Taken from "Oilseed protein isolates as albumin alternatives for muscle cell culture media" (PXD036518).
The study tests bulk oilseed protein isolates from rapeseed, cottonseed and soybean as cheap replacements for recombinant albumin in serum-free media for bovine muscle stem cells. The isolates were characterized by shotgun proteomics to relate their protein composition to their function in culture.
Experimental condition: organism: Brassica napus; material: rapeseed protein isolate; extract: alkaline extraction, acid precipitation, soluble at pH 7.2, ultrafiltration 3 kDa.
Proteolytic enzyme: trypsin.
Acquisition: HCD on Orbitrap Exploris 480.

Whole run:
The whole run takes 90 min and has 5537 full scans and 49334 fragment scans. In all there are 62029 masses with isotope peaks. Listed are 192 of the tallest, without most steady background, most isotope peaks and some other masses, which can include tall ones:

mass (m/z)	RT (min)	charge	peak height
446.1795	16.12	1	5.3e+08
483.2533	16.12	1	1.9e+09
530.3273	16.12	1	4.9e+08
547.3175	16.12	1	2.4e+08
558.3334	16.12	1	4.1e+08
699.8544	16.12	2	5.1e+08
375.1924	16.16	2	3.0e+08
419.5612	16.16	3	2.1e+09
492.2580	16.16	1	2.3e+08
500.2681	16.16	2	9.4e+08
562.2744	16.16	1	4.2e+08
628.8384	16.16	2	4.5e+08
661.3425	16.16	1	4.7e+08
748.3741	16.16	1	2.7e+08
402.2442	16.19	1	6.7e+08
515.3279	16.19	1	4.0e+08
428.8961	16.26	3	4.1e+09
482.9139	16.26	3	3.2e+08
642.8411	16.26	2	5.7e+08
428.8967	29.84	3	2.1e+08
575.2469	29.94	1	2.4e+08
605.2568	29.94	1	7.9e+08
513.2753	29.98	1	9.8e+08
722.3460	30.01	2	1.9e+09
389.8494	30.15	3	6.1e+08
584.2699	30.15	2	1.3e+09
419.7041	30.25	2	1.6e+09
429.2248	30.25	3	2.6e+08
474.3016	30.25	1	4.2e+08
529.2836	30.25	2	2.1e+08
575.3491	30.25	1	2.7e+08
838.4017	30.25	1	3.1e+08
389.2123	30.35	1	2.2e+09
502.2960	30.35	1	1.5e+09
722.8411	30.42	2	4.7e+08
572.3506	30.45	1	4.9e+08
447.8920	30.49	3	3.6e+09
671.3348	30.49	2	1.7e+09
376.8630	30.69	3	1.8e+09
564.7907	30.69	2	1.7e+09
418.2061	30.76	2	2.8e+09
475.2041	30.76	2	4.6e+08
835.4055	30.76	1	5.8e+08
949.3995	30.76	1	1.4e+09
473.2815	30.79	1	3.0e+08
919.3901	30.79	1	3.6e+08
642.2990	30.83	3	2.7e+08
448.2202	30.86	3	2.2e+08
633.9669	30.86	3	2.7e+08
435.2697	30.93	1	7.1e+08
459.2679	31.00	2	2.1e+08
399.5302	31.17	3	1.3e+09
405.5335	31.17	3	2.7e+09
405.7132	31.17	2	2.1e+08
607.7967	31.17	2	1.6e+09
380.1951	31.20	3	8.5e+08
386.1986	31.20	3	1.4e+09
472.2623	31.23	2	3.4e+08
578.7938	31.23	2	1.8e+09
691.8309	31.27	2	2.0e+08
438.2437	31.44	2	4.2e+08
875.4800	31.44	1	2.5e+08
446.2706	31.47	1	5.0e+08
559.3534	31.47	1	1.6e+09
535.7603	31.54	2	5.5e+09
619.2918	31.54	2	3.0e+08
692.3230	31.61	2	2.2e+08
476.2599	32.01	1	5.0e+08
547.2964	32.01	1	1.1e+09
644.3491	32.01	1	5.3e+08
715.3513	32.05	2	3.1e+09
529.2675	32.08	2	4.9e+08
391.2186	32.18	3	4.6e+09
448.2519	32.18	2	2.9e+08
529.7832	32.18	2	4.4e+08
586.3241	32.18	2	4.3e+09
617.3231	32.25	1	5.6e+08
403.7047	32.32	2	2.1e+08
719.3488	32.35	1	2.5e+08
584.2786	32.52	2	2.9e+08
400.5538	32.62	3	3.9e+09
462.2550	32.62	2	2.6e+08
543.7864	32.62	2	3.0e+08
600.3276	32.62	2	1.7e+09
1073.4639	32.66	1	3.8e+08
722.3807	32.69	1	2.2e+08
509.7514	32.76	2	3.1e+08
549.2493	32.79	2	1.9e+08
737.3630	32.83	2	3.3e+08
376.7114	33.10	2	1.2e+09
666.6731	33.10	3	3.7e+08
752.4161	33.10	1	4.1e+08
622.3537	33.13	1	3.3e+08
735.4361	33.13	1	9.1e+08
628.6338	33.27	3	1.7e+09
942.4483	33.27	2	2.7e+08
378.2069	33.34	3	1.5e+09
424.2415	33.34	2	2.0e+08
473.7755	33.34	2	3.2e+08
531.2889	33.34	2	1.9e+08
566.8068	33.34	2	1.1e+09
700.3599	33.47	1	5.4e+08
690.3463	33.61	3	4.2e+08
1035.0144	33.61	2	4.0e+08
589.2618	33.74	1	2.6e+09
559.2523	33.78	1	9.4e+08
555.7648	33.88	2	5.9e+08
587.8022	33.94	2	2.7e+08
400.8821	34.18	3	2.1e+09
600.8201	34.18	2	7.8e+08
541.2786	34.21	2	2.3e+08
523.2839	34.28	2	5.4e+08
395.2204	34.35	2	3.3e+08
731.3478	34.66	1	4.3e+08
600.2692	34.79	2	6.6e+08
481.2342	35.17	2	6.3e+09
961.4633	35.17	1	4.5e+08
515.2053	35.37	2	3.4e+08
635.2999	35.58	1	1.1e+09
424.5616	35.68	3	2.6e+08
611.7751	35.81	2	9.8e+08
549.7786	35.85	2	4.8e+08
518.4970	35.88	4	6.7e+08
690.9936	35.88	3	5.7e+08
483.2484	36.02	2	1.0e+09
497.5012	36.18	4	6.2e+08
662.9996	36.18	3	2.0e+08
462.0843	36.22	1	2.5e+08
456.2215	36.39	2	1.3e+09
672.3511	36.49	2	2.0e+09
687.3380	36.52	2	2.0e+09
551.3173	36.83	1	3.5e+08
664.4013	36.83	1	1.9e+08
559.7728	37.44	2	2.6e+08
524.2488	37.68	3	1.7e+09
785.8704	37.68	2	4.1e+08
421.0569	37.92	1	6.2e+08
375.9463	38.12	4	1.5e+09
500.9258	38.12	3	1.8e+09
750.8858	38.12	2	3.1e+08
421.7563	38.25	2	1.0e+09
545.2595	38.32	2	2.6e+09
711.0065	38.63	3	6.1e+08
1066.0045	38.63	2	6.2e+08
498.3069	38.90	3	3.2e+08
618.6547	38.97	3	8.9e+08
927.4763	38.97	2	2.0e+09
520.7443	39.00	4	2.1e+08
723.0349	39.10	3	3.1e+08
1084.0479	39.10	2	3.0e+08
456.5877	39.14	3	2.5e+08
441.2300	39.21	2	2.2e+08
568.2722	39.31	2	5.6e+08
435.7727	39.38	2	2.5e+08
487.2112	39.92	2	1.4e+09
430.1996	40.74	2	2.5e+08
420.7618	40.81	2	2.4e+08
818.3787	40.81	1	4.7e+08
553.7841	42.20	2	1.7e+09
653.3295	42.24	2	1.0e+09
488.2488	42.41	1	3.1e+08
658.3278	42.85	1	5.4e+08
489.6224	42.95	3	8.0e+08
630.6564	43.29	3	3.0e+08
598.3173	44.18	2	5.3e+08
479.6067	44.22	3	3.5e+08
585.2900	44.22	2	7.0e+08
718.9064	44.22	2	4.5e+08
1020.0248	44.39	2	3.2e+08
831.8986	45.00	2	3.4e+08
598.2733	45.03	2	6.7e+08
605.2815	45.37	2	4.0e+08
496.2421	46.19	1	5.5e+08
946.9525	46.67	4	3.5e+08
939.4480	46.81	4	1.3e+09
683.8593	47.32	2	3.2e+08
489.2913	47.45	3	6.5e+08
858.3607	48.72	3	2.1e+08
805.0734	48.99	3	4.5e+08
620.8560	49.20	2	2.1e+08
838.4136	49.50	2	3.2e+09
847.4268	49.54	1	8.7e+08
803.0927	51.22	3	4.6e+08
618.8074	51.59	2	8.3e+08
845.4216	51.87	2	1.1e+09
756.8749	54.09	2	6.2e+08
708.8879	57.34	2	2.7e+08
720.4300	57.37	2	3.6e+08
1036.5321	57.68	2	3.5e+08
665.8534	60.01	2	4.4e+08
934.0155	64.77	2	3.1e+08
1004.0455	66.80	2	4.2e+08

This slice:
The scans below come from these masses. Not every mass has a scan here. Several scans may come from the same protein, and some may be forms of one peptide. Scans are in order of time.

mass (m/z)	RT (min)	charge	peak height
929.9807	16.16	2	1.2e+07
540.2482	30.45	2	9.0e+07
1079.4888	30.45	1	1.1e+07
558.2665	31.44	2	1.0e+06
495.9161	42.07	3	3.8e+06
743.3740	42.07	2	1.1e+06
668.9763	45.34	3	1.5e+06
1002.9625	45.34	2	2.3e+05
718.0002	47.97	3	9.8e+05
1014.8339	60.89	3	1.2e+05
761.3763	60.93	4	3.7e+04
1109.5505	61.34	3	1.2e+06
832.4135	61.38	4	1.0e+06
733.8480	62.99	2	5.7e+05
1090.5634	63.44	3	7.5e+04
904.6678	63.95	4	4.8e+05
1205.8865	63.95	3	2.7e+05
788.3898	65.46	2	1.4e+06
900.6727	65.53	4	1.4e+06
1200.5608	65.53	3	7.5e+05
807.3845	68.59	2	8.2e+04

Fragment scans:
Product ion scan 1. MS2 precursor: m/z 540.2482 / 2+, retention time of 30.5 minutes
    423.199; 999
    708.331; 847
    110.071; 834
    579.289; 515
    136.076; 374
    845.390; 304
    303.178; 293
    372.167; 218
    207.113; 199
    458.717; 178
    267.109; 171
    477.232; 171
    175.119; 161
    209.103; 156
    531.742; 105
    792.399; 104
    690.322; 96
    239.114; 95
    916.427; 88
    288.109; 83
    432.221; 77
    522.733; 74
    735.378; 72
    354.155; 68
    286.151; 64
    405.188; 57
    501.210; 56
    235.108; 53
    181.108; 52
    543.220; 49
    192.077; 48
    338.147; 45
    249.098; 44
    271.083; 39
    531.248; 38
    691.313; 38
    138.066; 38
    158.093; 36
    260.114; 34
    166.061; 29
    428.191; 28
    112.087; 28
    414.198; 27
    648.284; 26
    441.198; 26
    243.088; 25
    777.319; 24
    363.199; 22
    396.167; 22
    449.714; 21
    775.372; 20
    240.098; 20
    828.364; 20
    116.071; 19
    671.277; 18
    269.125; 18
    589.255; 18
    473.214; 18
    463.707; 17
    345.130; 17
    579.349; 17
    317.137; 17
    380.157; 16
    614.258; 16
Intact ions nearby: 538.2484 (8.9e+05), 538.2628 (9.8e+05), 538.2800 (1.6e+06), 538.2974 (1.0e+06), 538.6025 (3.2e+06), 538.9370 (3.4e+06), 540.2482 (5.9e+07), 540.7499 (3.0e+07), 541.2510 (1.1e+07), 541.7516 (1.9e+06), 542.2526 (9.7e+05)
Candidates, best first: {"YAHEFEQR": 0.99}
Source protein: Peroxiredoxin (DARMORV10_C05P35800.1, A0A816L1W2)
What each peak is: y1 175.119; y2 303.178; y3 432.221; y4 579.289; y5 708.331; y6 845.390; y6++ 423.199; y7 916.427; y7++ 458.717; b2 235.108; b3 372.167; b4 501.210; b5 648.284; b6 777.319; y1-NH3 158.093; y2-NH3 286.151; y5-H2O 690.322; y6-NH3 828.364; y6-H2O++ 414.198; y7-H2O++ 449.714; b3-H2O 354.155; b6-H2O++ 380.157; a2 207.113; a4 473.214; precursor-H2O++ 531.248; AH-CO internal 181.108; AH internal 209.103; HE-CO internal 239.114; HE-H2O internal 249.098; HE internal 267.109; AHE internal 338.147; HEFE internal 543.220; imm H 110.071; imm R-NH3 112.087; imm Y 136.076

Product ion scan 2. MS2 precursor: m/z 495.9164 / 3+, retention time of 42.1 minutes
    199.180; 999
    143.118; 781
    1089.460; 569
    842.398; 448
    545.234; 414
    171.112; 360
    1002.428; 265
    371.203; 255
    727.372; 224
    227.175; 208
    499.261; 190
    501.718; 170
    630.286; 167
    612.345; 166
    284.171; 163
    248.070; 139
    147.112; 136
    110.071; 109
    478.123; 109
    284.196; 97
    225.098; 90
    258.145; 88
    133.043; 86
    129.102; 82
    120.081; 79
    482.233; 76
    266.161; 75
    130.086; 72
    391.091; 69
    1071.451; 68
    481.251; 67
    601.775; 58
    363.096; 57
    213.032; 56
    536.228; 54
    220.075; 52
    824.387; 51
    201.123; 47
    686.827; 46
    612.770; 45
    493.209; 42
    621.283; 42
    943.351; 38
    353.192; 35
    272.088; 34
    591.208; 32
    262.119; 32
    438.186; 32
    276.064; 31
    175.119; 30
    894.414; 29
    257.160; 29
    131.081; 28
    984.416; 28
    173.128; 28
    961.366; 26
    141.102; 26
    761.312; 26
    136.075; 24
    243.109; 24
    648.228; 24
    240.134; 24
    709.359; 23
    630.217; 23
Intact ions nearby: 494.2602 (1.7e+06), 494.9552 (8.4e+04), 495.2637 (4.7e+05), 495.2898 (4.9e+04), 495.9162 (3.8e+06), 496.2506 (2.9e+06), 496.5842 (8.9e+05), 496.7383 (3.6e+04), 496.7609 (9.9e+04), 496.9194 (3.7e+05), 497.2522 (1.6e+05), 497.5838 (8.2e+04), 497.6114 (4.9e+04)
Candidates, best first: {"LLGLSC(cam)DDIQSHK": 0.99}
Source protein: Peroxiredoxin (DARMORV10_C05P35800.1, A0A816L1W2)
What each peak is: y1 147.112; y2 284.171; y3 371.203; y4 499.261; y5 612.345; y6 727.372; y7 842.398; y8 1002.428; y8++ 501.718; y9 1089.460; y9++ 545.234; y10++ 601.775; y11++ 630.286; y12++ 686.827; b2 227.175; b3 284.196; y1-H2O 129.102; y1-NH3 130.086; y2-H2O 266.161; y3-H2O 353.192; y4-H2O 481.251; y4-NH3 482.233; y6-H2O 709.359; y7-H2O 824.387; y8-H2O 984.416; y8-NH3++ 493.209; y9-H2O 1071.451; y9-H2O++ 536.228; y11-H2O++ 621.283; a2 199.180; LG-CO internal 143.118; LG internal 171.112; LS-CO internal 173.128; LS internal 201.123; SC(cam)-CO internal 220.075; SH internal 225.098; GLS-H2O internal 240.134; SC(cam) internal 248.070; GLS internal 258.145; C(cam)D internal 276.064; SC(cam)D internal 363.096; C(cam)DD internal 391.091; SC(cam)DD internal 478.123; imm H 110.071; imm C(cam) 133.043

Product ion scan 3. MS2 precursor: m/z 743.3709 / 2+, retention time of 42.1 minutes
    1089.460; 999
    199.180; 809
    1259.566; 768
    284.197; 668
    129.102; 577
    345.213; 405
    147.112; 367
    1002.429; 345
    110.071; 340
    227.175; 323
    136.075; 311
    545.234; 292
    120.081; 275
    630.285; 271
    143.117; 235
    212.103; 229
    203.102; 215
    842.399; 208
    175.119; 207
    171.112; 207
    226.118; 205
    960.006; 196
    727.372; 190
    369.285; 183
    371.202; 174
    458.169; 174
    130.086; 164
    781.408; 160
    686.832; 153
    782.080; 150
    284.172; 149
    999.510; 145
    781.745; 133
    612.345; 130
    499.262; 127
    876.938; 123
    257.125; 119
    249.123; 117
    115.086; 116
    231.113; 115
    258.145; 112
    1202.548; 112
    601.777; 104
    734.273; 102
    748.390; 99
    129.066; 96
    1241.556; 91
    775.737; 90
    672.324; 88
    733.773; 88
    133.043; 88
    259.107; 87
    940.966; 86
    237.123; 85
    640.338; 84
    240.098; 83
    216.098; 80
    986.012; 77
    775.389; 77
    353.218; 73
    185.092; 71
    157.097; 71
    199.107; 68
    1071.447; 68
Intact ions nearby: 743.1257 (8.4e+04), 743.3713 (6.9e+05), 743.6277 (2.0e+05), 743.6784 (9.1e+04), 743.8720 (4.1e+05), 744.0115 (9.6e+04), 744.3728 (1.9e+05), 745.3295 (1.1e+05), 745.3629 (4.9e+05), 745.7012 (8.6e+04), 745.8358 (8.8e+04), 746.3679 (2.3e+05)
The same neutral mass as scan 2, at another charge and at about the same time. Shared peaks include that scan's y6, y7, y8, y9, y9++, y10++, y11++ and y12++.
Candidates, best first: {"LLGLSC(cam)DDIQSHK": 0.99}
Source protein: Peroxiredoxin (DARMORV10_C05P35800.1, A0A816L1W2)
What each peak is: y1 147.112; y2 284.172; y3 371.202; y4 499.262; y5 612.345; y6 727.372; y7 842.399; y8 1002.429; y9 1089.460; y9++ 545.234; y10 1202.548; y10++ 601.777; y11 1259.566; y11++ 630.285; y12++ 686.832; b2 227.175; b3 284.197; y1-H2O 129.102; y1-NH3 130.086; y9-H2O 1071.447; y11-H2O 1241.556; a2 199.180; LG-CO internal 143.117; LG internal 171.112; QS internal 216.098; GLS internal 258.145; imm H 110.071; imm C(cam) 133.043

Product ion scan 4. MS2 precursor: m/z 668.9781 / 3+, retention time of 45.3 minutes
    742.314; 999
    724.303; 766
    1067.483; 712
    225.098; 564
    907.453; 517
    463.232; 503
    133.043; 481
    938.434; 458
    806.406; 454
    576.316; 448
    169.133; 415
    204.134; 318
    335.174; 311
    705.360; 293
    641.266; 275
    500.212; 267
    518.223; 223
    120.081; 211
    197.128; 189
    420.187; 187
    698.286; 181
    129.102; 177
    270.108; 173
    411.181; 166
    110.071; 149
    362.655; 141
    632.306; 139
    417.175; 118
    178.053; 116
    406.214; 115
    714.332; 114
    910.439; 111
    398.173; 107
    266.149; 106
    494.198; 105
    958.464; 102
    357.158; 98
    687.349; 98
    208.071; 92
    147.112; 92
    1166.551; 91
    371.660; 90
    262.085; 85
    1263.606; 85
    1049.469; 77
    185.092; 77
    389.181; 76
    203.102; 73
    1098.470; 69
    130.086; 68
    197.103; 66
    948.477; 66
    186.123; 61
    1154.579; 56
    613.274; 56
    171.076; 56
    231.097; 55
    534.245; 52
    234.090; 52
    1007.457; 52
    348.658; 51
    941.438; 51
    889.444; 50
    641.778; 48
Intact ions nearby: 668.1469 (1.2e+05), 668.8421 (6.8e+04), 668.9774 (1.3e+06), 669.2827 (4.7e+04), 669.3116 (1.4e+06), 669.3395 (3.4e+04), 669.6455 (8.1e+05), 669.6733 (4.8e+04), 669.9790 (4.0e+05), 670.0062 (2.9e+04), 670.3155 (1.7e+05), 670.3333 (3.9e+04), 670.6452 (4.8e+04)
Candidates, best first: {"SHPGDFTPVC(cam)TTELGAMGK": 0.99}
Source protein: Peroxiredoxin (DARMORV10_C05P35800.1, A0A816L1W2)
What each peak is: y1 147.112; y2 204.134; y3 335.174; y4 406.214; y5 463.232; y6 576.316; y7 705.360; y8 806.406; y9 907.453; y10 1067.483; y10++ 534.245; y11 1166.551; y12 1263.606; y12++ 632.306; b2 225.098; b5 494.198; b6 641.266; b7 742.314; b7++ 371.660; b8++ 420.187; b9 938.434; b10 1098.470; y1-H2O 129.102; y1-NH3 130.086; y2-H2O 186.123; y4-NH3 389.181; y7-H2O 687.349; y9-H2O 889.444; y10-H2O 1049.469; b7-H2O 724.303; b7-H2O++ 362.655; b8-H2O++ 411.181; b12-H2O++ 641.778; a2 197.103; a6 613.274; a9 910.439; PV-CO internal 169.133; TT-H2O internal 185.092; PV internal 197.128; TT internal 203.102; TE internal 231.097; C(cam)T-CO internal 234.090; C(cam)T internal 262.085; PGD internal 270.108; PVC(cam) internal 357.158; PGDF internal 417.175; PGDFT internal 518.223; imm H 110.071; imm F 120.081; imm C(cam) 133.043

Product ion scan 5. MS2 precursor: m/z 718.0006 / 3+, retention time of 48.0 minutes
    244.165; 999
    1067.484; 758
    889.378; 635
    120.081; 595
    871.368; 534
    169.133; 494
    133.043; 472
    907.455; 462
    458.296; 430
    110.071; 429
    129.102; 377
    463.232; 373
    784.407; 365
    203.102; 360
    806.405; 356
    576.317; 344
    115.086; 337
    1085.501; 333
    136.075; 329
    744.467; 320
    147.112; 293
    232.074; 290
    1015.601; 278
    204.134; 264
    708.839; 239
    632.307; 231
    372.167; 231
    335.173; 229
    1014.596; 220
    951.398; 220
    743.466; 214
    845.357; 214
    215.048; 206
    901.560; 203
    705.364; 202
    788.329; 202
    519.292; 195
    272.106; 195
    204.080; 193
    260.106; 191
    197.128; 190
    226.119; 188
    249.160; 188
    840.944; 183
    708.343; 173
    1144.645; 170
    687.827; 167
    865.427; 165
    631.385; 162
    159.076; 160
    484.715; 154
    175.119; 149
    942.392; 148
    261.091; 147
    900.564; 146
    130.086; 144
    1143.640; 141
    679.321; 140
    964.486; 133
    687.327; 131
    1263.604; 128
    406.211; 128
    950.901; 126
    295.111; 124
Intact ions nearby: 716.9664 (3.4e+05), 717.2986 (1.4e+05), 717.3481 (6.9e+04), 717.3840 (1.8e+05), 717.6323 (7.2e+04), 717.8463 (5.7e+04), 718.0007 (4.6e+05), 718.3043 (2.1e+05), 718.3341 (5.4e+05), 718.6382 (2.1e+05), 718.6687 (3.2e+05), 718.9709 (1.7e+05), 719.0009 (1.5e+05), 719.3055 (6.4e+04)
Relative to scan 4, the neutral mass is about 147.07 Da heavier. Shared peaks include that scan's y5, y6, y7, y8, y9, y10, y12 and y12++. Shifted by that mass: scan 4's b2 to 372.167 (b3 here), b6 to 788.329 (b7 here), b7 to 889.378 (b8 here), b9 to 1085.501 (b10 here).
Candidates, best first: {"FSHPGDFTPVC(cam)TTELGAMGK": 0.99}
Source protein: Peroxiredoxin (DARMORV10_C05P35800.1, A0A816L1W2)
What each peak is: y1 147.112; y2 204.134; y3 335.173; y4 406.211; y5 463.232; y6 576.317; y7 705.364; y8 806.405; y9 907.455; y10 1067.484; y12 1263.604; y12++ 632.307; b3 372.167; b7 788.329; b8 889.378; b10 1085.501; y1-H2O 129.102; y1-NH3 130.086; b8-H2O 871.368; b9-H2O++ 484.715; PV-CO internal 169.133; PV internal 197.128; TT internal 203.102; VC(cam) internal 260.106; imm H 110.071; imm F 120.081; imm C(cam) 133.043

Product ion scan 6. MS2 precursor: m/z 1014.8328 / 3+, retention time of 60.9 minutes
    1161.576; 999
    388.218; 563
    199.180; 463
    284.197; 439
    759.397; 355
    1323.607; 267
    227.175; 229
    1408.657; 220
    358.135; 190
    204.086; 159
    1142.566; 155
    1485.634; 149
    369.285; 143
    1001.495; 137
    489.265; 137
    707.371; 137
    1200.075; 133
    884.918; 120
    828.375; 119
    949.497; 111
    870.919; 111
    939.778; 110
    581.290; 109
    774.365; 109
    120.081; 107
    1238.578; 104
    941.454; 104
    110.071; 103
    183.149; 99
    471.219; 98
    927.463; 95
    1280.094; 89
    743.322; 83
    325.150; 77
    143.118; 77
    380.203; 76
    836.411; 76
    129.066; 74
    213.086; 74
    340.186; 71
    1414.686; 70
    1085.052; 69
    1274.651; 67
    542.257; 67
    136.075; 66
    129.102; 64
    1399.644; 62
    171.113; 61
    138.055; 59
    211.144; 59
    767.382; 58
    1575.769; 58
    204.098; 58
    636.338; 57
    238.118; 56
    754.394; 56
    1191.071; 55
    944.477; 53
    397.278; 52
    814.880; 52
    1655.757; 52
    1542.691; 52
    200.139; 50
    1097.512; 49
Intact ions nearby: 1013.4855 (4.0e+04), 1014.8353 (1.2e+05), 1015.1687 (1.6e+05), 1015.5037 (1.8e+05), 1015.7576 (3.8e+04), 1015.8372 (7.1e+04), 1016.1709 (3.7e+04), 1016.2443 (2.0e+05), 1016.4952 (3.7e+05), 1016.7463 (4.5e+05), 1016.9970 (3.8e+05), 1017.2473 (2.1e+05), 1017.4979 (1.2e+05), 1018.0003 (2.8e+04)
Relative to scan 2, the neutral mass is about 1556.75 Da heavier. The peaks in common include that scan's b2 and b3. Shifted by that mass, divided by the ion's charge: that scan's y8++ to 1280.094 (y22++ here), y9++ to 1323.607 (y23++ here), y11++ to 1408.657 (y25++ here).
Candidates, best first: {"LLGLSC(cam)DDIQSHKDWIPDIEAFTPGSK": 0.99}
Source protein: Peroxiredoxin (DARMORV10_C05P35800.1, A0A816L1W2)
What each peak is: y4 388.218; y5 489.265; y6 636.338; y7 707.371; y8 836.411; y9 949.497; y11 1161.576; y11++ 581.290; y12 1274.651; y14 1575.769; y19++ 1085.052; y20++ 1142.566; y21++ 1200.075; y22++ 1280.094; y23++ 1323.607; y25++ 1408.657; b2 227.175; b3 284.197; b4 397.278; b15++ 884.918; b16++ 941.454; y1-H2O 129.102; y21-H2O++ 1191.071; y25-H2O++ 1399.644; a2 199.180; a4 369.285; LG-CO internal 143.118; LG internal 171.113; IP-CO internal 183.149; IP internal 211.144; PD internal 213.086; imm H 110.071; imm F 120.081

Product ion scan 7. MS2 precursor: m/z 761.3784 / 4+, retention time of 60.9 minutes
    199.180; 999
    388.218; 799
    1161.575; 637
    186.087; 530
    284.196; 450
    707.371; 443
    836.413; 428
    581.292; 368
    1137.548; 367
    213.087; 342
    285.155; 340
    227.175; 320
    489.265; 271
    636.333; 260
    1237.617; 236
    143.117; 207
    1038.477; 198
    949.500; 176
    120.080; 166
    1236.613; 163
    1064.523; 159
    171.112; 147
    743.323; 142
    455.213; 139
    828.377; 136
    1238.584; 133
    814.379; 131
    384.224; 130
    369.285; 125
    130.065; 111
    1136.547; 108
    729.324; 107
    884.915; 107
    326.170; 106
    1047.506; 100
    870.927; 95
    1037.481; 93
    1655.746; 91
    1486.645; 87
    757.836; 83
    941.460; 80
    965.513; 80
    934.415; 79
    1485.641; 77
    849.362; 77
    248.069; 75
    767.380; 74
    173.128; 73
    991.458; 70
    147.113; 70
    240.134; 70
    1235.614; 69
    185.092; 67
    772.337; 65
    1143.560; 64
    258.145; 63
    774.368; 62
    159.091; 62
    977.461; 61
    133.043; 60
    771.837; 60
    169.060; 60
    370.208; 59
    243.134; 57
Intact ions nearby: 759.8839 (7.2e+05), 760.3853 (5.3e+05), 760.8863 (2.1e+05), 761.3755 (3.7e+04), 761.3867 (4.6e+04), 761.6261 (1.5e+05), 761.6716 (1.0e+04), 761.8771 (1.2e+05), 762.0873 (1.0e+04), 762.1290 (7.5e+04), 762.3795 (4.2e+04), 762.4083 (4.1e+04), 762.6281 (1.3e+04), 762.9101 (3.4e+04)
Same neutral mass as scan 6, in a different charge state and at about the same time. The peaks in common include that scan's y4, y5, y6, y7, y8, y9, y11 and y11++.
Candidates, best first: {"LLGLSC(cam)DDIQSHKDWIPDIEAFTPGSK": 0.90}
Source protein: Peroxiredoxin (DARMORV10_C05P35800.1, A0A816L1W2)
What each peak is: y1 147.113; y4 388.218; y5 489.265; y6 636.333; y7 707.371; y8 836.413; y9 949.500; y10 1064.523; y11 1161.575; y11++ 581.292; b2 227.175; b3 284.196; b15++ 884.915; b16++ 941.460; b18++ 1047.506; y4-H2O 370.208; y11-H2O 1143.560; a2 199.180; LG-CO internal 143.117; LG internal 171.112; PD-CO internal 185.092; PD internal 213.087; GLS-H2O internal 240.134; IE internal 243.134; SC(cam) internal 248.069; GLS internal 258.145; IPD internal 326.170; PDIE internal 455.213; imm F 120.080; imm C(cam) 133.043; imm W 159.091

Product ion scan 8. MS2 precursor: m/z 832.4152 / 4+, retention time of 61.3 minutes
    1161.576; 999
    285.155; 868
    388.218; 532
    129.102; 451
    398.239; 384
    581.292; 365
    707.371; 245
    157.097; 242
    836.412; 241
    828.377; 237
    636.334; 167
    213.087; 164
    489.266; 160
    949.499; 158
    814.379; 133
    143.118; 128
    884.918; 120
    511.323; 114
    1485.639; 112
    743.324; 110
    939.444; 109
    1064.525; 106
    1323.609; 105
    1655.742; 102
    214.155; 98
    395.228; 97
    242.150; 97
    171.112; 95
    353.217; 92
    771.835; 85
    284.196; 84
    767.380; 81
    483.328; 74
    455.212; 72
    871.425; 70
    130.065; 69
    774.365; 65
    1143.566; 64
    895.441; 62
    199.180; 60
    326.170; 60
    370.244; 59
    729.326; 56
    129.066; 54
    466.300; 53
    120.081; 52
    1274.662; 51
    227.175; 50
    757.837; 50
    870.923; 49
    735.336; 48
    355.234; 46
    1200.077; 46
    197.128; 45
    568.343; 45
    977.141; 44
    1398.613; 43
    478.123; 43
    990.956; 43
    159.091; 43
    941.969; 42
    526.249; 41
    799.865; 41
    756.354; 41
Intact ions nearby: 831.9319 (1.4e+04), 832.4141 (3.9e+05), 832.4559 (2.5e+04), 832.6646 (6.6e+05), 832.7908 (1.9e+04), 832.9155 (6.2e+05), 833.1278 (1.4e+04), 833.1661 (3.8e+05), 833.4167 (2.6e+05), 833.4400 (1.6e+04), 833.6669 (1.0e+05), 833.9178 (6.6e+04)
Compared with scan 7, this peptide measures about 284.15 Da heavier. The peaks in common include scan 7's y5, y6, y7, y8, y9, y10, y11 and y11++. Moved by the same mass: scan 7's b2 to 511.323 (b5 here), b3 to 568.343 (b6 here).
Candidates, best first: {"GVQLLGLSC(cam)DDIQSHKDWIPDIEAFTPGSK": 0.99}
Source protein: Peroxiredoxin (DARMORV10_C05P35800.1, A0A816L1W2)
What each peak is: y4 388.218; y5 489.266; y6 636.334; y7 707.371; y8 836.412; y9 949.499; y10 1064.525; y11 1161.576; y11++ 581.292; y12 1274.662; y21++ 1200.077; y23++ 1323.609; y25+++ 939.444; y26+++ 977.141; b2 157.097; b3 285.155; b4 398.239; b5 511.323; b6 568.343; y11-H2O 1143.566; a2 129.102; a4 370.244; a5 483.328; LG-CO internal 143.118; LG internal 171.112; LL-CO internal 199.180; PD internal 213.087; QL-CO internal 214.155; LL internal 227.175; QL internal 242.150; LLG internal 284.196; IPD internal 326.170; QLL internal 355.234; PDIE internal 455.212; SC(cam)DD internal 478.123; PDIEA internal 526.249; imm F 120.081; imm W 159.091

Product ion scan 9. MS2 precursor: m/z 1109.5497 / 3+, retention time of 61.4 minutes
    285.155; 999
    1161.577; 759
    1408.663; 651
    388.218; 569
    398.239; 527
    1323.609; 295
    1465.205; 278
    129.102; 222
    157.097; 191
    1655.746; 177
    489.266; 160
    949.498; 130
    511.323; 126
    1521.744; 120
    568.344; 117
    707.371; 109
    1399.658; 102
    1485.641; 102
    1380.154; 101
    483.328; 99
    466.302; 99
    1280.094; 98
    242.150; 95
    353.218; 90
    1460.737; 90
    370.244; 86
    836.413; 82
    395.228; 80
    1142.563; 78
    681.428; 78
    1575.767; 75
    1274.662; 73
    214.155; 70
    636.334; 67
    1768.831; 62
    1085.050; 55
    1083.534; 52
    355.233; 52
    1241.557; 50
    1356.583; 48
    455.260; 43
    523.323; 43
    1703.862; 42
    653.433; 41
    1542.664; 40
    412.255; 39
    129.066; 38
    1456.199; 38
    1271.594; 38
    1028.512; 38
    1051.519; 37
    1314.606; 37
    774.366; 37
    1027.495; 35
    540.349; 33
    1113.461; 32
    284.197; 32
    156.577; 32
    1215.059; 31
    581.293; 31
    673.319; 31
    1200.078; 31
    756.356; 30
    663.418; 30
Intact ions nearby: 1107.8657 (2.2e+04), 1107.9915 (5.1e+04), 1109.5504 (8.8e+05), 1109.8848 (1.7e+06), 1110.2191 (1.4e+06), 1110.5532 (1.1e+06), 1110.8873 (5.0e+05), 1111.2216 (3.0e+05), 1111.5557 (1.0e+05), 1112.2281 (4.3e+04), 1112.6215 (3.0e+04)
Same neutral mass as scan 8, in a different charge state and at about the same time. Shared peaks include scan 8's y7, y8, y9, y11, y11++, y12, y21++ and y23++.
Candidates, best first: {"GVQLLGLSC(cam)DDIQSHKDWIPDIEAFTPGSK": 0.99}
Source protein: Peroxiredoxin (DARMORV10_C05P35800.1, A0A816L1W2)
What each peak is: y4 388.218; y5 489.266; y6 636.334; y7 707.371; y8 836.413; y9 949.498; y11 1161.577; y11++ 581.293; y12 1274.662; y13 1460.737; y14 1575.767; y15 1703.862; y18++ 1028.512; y19++ 1085.050; y20++ 1142.563; y21++ 1200.078; y22++ 1280.094; y23++ 1323.609; y24++ 1380.154; y25++ 1408.663; y26++ 1465.205; y27++ 1521.744; b2 157.097; b3 285.155; b4 398.239; b5 511.323; b6 568.344; b7 681.428; b19++ 1083.534; y23-H2O++ 1314.606; y25-H2O++ 1399.658; y26-H2O++ 1456.199; b7-H2O 663.418; a2 129.102; a4 370.244; a5 483.328; a6 540.349; a7 653.433; QL-CO internal 214.155; QL internal 242.150; LLG internal 284.197; QLL internal 355.233; QLLG internal 412.255; PDIEAF internal 673.319

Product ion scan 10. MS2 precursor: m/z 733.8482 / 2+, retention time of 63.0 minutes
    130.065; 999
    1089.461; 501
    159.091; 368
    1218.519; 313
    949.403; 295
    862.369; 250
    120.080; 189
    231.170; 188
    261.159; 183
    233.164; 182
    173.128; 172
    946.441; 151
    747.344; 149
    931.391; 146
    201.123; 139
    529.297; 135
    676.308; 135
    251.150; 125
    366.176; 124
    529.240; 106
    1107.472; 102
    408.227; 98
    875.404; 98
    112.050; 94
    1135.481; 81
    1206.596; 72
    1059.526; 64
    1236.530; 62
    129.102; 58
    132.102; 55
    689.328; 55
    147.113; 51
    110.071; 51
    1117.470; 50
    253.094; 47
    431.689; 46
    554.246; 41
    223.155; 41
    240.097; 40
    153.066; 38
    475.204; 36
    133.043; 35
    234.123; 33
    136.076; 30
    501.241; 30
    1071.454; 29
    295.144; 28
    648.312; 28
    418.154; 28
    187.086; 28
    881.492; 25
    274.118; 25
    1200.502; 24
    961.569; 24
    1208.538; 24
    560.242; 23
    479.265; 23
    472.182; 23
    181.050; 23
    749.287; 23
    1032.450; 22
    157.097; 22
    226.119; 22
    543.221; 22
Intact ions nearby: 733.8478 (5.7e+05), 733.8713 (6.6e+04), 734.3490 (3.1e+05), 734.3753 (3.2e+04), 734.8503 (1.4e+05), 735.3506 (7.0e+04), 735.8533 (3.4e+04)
Candidates, best first: {"LHDYFADSWTVL": 0.99}
Source protein: Peroxiredoxin (DARMORV10_C05P35800.1, A0A816L1W2)
What each peak is: y1 132.102; y2 231.170; b2 251.150; b3 366.176; b4 529.240; b5 676.308; b6 747.344; b7 862.369; b7++ 431.689; b8 949.403; b8++ 475.204; b9 1135.481; b10 1236.530; b8-H2O 931.391; b9-H2O 1117.470; b10-H2O 1218.519; a2 223.155; a4 501.241; a5 648.312; a10 1208.538; TV-CO internal 173.128; TV internal 201.123; HD internal 253.094; SW internal 274.118; imm H 110.071; imm F 120.080; imm Y 136.076; imm W 159.091

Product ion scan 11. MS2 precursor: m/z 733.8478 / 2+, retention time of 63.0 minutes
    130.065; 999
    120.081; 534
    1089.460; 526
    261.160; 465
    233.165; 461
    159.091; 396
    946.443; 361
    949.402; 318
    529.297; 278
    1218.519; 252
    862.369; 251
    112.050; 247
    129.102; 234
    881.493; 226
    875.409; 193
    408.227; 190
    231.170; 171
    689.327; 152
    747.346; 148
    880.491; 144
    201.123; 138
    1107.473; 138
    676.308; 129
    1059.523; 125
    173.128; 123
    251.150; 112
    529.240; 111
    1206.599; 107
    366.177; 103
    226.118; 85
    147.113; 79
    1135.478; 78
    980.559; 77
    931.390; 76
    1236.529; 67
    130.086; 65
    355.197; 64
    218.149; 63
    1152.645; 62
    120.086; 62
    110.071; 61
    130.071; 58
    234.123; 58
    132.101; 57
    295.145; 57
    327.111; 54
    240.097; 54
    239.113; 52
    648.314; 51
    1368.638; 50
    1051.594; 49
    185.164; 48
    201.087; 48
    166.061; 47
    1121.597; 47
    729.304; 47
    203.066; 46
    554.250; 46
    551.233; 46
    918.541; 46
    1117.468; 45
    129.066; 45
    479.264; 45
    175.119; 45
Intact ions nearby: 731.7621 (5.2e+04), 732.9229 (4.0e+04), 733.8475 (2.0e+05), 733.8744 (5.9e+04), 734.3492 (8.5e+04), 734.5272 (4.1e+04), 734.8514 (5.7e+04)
Same precursor as scan 10 and at about the same time. Recurring here: scan 10's b5, b6, b7, b8, b9, b10, y1 and y2.
Candidates, best first: {"LHDYFADSWTVL": 0.99}
Source protein: Peroxiredoxin (DARMORV10_C05P35800.1, A0A816L1W2)
What each peak is: y1 132.101; y2 231.170; b2 251.150; b3 366.177; b4 529.240; b5 676.308; b6 747.346; b7 862.369; b8 949.402; b9 1135.478; b10 1236.529; b8-H2O 931.390; b9-H2O 1117.468; b10-H2O 1218.519; a5 648.314; imm H 110.071; imm F 120.081; imm W 159.091

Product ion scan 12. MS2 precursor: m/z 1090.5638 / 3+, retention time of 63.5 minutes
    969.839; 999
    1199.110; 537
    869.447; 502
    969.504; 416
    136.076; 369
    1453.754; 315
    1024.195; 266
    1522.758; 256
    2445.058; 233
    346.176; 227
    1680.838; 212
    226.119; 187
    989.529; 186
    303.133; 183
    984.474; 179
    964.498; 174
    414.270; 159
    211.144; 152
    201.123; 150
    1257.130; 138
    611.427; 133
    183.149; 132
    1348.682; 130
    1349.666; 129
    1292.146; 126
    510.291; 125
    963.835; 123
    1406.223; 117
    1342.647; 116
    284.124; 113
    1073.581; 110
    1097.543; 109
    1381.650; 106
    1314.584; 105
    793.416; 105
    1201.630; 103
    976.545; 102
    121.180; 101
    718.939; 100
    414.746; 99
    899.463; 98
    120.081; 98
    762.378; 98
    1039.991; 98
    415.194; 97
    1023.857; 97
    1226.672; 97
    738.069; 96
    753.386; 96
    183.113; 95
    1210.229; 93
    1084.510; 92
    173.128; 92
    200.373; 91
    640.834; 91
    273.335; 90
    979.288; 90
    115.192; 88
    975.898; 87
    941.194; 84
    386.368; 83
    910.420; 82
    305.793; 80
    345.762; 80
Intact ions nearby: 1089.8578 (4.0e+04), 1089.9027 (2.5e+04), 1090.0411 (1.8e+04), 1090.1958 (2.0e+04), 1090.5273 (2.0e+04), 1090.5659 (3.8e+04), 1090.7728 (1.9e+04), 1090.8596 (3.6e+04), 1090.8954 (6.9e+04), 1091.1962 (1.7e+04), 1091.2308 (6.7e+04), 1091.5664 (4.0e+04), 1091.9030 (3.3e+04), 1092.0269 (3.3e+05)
Candidates, best first: {"VTYPIIADPNKEIIPQLNMIDPIENGPSR and a sodium ion in place of a proton (+21.982 Da), position not fixed by the fragments": 0.40}
Source protein: Peroxiredoxin (DARMORV10_C05P35800.1, A0A816L1W2), if the peptide is right
What each peak is: y8 869.447; y9 984.474; y12 1342.647; y15 1680.838; y21++ 1199.110; y23++ 1292.146; y24++ 1348.682; y26++ 1453.754; y26+++ 969.504; y27+++ 1023.857; b2 201.123; b2-H2O 183.113; b3-H2O 346.176; a2 173.128; ADP internal 284.124; PIIAD internal 510.291; imm Y 136.076; y26+++ iso1 969.839; y27+++ iso1 1024.195

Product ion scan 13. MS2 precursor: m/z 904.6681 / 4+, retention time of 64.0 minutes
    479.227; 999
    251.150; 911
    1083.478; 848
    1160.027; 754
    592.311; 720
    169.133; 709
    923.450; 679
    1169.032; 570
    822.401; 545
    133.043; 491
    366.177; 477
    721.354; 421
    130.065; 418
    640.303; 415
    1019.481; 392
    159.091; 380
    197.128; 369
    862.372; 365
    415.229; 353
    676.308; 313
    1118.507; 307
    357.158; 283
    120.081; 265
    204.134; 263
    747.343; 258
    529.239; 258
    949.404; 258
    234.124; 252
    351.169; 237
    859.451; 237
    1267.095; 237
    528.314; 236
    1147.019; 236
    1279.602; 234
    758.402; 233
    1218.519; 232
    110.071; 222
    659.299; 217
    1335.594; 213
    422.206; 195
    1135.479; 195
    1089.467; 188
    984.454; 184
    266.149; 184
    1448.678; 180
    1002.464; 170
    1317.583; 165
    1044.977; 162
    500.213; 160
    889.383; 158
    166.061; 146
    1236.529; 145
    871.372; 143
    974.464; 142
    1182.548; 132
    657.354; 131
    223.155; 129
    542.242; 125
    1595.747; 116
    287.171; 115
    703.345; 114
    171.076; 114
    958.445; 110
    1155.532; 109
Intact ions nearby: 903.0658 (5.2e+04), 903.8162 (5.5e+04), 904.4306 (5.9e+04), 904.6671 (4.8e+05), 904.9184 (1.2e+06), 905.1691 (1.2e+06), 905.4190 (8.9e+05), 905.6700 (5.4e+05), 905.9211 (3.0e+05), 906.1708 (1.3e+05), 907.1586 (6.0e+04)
Compared with scan 10, this peptide measures about 2148.96 Da heavier. Shared peaks include that scan's b3, b4, b5, b6, b7, b8, b9 and b10.
Candidates, best first: {"LHDYFADSWTVLFSHPGDFTPVC(cam)TTELGAM(ox)GK": 0.99}
Source protein: Peroxiredoxin (DARMORV10_C05P35800.1, A0A816L1W2)
What each peak is: y2 204.134; y3 351.169; y4 422.206; y5 479.227; y6 592.311; y7 721.354; y8 822.401; y9 923.450; y10 1083.478; y10++ 542.242; y11 1182.548; y12 1279.602; y12++ 640.303; b2 251.150; b3 366.177; b4 529.239; b5 676.308; b6 747.343; b7 862.372; b8 949.404; b9 1135.479; b10 1236.529; b11 1335.594; b12 1448.678; b13 1595.747; b18++ 1044.977; b19++ 1118.507; b20++ 1169.032; b22++ 1267.095; y3-CH4SO 287.171; y5-CH4SO 415.229; y6-CH4SO 528.314; y7-CH4SO 657.354; y7-H2O 703.345; y8-CH4SO 758.402; y9-CH4SO 859.451; y10-CH4SO 1019.481; b10-H2O 1218.519; b11-H2O 1317.583; b11-H2O++ 659.299; b20-H2O++ 1160.027; a2 223.155; PV-CO internal 169.133; PV internal 197.128; PVC(cam) internal 357.158; imm H 110.071; imm F 120.081; imm C(cam) 133.043; imm W 159.091

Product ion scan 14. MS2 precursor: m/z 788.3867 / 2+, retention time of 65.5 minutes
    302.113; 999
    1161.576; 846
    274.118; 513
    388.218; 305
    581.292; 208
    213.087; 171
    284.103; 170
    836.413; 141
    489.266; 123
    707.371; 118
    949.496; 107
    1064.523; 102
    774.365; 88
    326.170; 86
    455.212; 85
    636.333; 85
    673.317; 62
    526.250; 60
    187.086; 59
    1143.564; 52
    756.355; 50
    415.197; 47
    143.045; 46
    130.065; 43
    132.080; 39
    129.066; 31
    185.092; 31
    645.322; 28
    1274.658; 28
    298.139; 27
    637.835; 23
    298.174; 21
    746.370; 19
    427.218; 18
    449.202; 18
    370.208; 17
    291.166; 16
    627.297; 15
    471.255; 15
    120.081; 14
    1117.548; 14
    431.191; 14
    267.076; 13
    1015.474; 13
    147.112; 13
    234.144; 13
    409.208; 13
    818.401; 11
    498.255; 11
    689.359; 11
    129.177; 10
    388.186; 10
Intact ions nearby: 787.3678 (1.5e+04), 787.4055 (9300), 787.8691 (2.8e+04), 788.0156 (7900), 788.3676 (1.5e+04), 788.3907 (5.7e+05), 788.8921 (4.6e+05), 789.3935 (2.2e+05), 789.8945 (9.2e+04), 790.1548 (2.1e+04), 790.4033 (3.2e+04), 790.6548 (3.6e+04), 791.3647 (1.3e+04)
Against scan 6, the neutral mass is about 1466.72 Da lighter. Recurring here: scan 6's y5, y6, y7, y8, y9, y11, y11++ and y12.
Candidates, best first: {"DWIPDIEAFTPGSK": 0.99}
Source protein: Peroxiredoxin (DARMORV10_C05P35800.1, A0A816L1W2)
What each peak is: y1 147.112; y2 234.144; y3 291.166; y4 388.218; y5 489.266; y6 636.333; y7 707.371; y8 836.413; y9 949.496; y10 1064.523; y11 1161.576; y11++ 581.292; y12 1274.658; y12++ 637.835; b2 302.113; b3 415.197; y4-H2O 370.208; y5-H2O 471.255; y7-H2O 689.359; y8-H2O 818.401; y11-H2O 1143.564; b2-H2O 284.103; a2 274.118; PD-CO internal 185.092; PD internal 213.087; IPD internal 326.170; EAFT internal 449.202; PDIE internal 455.212; PDIEA internal 526.250; PDIEAF internal 673.317; imm F 120.081

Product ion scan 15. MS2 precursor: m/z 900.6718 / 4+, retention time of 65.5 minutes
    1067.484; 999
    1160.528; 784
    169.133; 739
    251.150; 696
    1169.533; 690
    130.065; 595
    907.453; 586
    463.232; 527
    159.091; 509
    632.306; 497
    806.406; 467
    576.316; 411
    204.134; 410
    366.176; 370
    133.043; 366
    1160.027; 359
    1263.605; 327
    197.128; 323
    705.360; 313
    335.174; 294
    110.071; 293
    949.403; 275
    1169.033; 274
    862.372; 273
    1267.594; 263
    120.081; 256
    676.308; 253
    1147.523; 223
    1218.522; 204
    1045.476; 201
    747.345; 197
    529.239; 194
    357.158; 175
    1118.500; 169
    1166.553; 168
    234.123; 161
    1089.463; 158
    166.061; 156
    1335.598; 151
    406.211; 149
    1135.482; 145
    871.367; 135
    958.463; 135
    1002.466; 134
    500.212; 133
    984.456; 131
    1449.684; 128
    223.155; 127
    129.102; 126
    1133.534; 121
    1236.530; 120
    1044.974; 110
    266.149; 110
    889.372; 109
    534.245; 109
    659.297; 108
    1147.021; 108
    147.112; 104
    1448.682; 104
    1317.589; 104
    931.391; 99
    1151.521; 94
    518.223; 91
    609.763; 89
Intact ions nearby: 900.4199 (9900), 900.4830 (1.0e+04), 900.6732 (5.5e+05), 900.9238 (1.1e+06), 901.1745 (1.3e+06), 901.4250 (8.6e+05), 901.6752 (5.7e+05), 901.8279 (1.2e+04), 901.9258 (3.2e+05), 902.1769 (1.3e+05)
Compared with scan 13, the neutral mass is about 15.99 Da lighter. Recurring here: that scan's b9, b10, b11, b12, b18++, b19++, b20++ and y2. Moved by the same mass: scan 13's y4 to 406.211, y5 to 463.232, y6 to 576.316, y7 to 705.360, y8 to 806.406.
Candidates, best first: {"LHDYFADSWTVLFSHPGDFTPVC(cam)TTELGAMGK": 0.99}
Source protein: Peroxiredoxin (DARMORV10_C05P35800.1, A0A816L1W2)
What each peak is: y1 147.112; y2 204.134; y3 335.174; y4 406.211; y5 463.232; y6 576.316; y7 705.360; y8 806.406; y9 907.453; y10 1067.484; y10++ 534.245; y11 1166.553; y12 1263.605; y12++ 632.306; b2 251.150; b3 366.176; b4 529.239; b5 676.308; b6 747.345; b7 862.372; b8 949.403; b9 1135.482; b10 1236.530; b11 1335.598; b12 1448.682; b18++ 1044.974; b19++ 1118.500; b20++ 1169.033; y1-H2O 129.102; b8-H2O 931.391; b10-H2O 1218.522; b10-H2O++ 609.763; b11-H2O 1317.589; b11-H2O++ 659.297; b20-H2O++ 1160.027; a2 223.155; PV-CO internal 169.133; PV internal 197.128; PVC(cam) internal 357.158; PGDFT internal 518.223; imm H 110.071; imm F 120.081; imm C(cam) 133.043; imm W 159.091; b18++ iso1 1045.476; b20-H2O++ iso1 1160.528; b20++ iso1 1169.533; b12 iso1 1449.684

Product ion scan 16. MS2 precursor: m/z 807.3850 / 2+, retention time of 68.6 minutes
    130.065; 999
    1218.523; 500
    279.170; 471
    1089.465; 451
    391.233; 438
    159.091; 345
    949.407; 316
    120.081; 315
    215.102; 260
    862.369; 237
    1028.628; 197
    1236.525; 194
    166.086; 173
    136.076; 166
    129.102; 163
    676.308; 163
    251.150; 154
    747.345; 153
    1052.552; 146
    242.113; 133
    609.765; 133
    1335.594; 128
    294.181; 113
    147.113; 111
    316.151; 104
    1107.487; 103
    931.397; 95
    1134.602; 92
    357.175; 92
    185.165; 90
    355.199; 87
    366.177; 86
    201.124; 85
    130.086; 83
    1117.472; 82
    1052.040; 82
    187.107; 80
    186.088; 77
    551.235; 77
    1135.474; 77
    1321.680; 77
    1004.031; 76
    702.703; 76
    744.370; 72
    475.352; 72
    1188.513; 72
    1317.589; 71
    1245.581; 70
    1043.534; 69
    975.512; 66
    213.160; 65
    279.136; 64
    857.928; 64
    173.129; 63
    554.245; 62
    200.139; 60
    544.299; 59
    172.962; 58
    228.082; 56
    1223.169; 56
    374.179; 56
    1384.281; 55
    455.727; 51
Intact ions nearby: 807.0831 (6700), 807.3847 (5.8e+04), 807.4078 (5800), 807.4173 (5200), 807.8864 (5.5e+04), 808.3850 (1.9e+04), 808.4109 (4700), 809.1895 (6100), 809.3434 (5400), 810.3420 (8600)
Relative to scan 10, this peptide measures about 147.07 Da heavier. Shared peaks include that scan's b2, b3, b5, b6, b7, b8, b9 and b10. Moved by the same mass: that scan's y1 to 279.170 (y2 here).
Candidates, best first: {"LHDYFADSWTVLF": 0.99}
Source protein: Peroxiredoxin (DARMORV10_C05P35800.1, A0A816L1W2)
What each peak is: y1 166.086; y2 279.170; b2 251.150; b3 366.177; b5 676.308; b6 747.345; b6++ 374.179; b7 862.369; b8 949.407; b9 1135.474; b10 1236.525; b11 1335.594; b8-H2O 931.397; b9-H2O 1117.472; b10-H2O 1218.523; b10-H2O++ 609.765; b11-H2O 1317.589; a9 1107.487; TV-CO internal 173.129; VL-CO internal 185.165; TV internal 201.124; VL internal 213.160; imm F 120.081; imm Y 136.076; imm W 159.091

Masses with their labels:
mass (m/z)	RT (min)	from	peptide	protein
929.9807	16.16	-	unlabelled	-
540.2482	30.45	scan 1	YAHEFEQR	Peroxiredoxin (A0A816L1W2)
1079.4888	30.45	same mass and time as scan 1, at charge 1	YAHEFEQR	Peroxiredoxin (A0A816L1W2)
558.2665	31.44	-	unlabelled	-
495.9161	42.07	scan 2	LLGLSC(cam)DDIQSHK	Peroxiredoxin (A0A816L1W2)
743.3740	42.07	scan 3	LLGLSC(cam)DDIQSHK	Peroxiredoxin (A0A816L1W2)
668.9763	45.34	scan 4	SHPGDFTPVC(cam)TTELGAMGK	Peroxiredoxin (A0A816L1W2)
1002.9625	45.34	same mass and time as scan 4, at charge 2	SHPGDFTPVC(cam)TTELGAMGK	Peroxiredoxin (A0A816L1W2)
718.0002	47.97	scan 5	FSHPGDFTPVC(cam)TTELGAMGK	Peroxiredoxin (A0A816L1W2)
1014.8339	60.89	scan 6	LLGLSC(cam)DDIQSHKDWIPDIEAFTPGSK	Peroxiredoxin (A0A816L1W2)
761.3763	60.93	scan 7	LLGLSC(cam)DDIQSHKDWIPDIEAFTPGSK	Peroxiredoxin (A0A816L1W2)
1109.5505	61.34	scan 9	GVQLLGLSC(cam)DDIQSHKDWIPDIEAFTPGSK	Peroxiredoxin (A0A816L1W2)
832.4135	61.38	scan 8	GVQLLGLSC(cam)DDIQSHKDWIPDIEAFTPGSK	Peroxiredoxin (A0A816L1W2)
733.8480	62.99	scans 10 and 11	LHDYFADSWTVL	Peroxiredoxin (A0A816L1W2)
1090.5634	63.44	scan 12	VTYPIIADPNKEIIPQLNMIDPIENGPSR with a sodium ion in place of a proton (+21.982 Da); the site is not settled (only a guess)	Peroxiredoxin (A0A816L1W2), if the peptide is right
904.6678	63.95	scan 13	LHDYFADSWTVLFSHPGDFTPVC(cam)TTELGAM(ox)GK	Peroxiredoxin (A0A816L1W2)
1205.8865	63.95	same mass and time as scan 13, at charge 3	LHDYFADSWTVLFSHPGDFTPVC(cam)TTELGAM(ox)GK	Peroxiredoxin (A0A816L1W2)
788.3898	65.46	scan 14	DWIPDIEAFTPGSK	Peroxiredoxin (A0A816L1W2)
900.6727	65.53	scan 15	LHDYFADSWTVLFSHPGDFTPVC(cam)TTELGAMGK	Peroxiredoxin (A0A816L1W2)
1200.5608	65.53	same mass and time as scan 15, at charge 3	LHDYFADSWTVLFSHPGDFTPVC(cam)TTELGAMGK	Peroxiredoxin (A0A816L1W2)
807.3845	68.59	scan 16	LHDYFADSWTVLF	Peroxiredoxin (A0A816L1W2)

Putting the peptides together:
- Scans 1, 2, 3, 4, 5, 6, 7, 8, 9, 10, 11, 13, 14, 15 and 16: 10 peptides of Peroxiredoxin (DARMORV10_C05P35800.1, A0A816L1W2). These scans cover residues 24-93 of its 216 residues. Scan 12 may belong here too.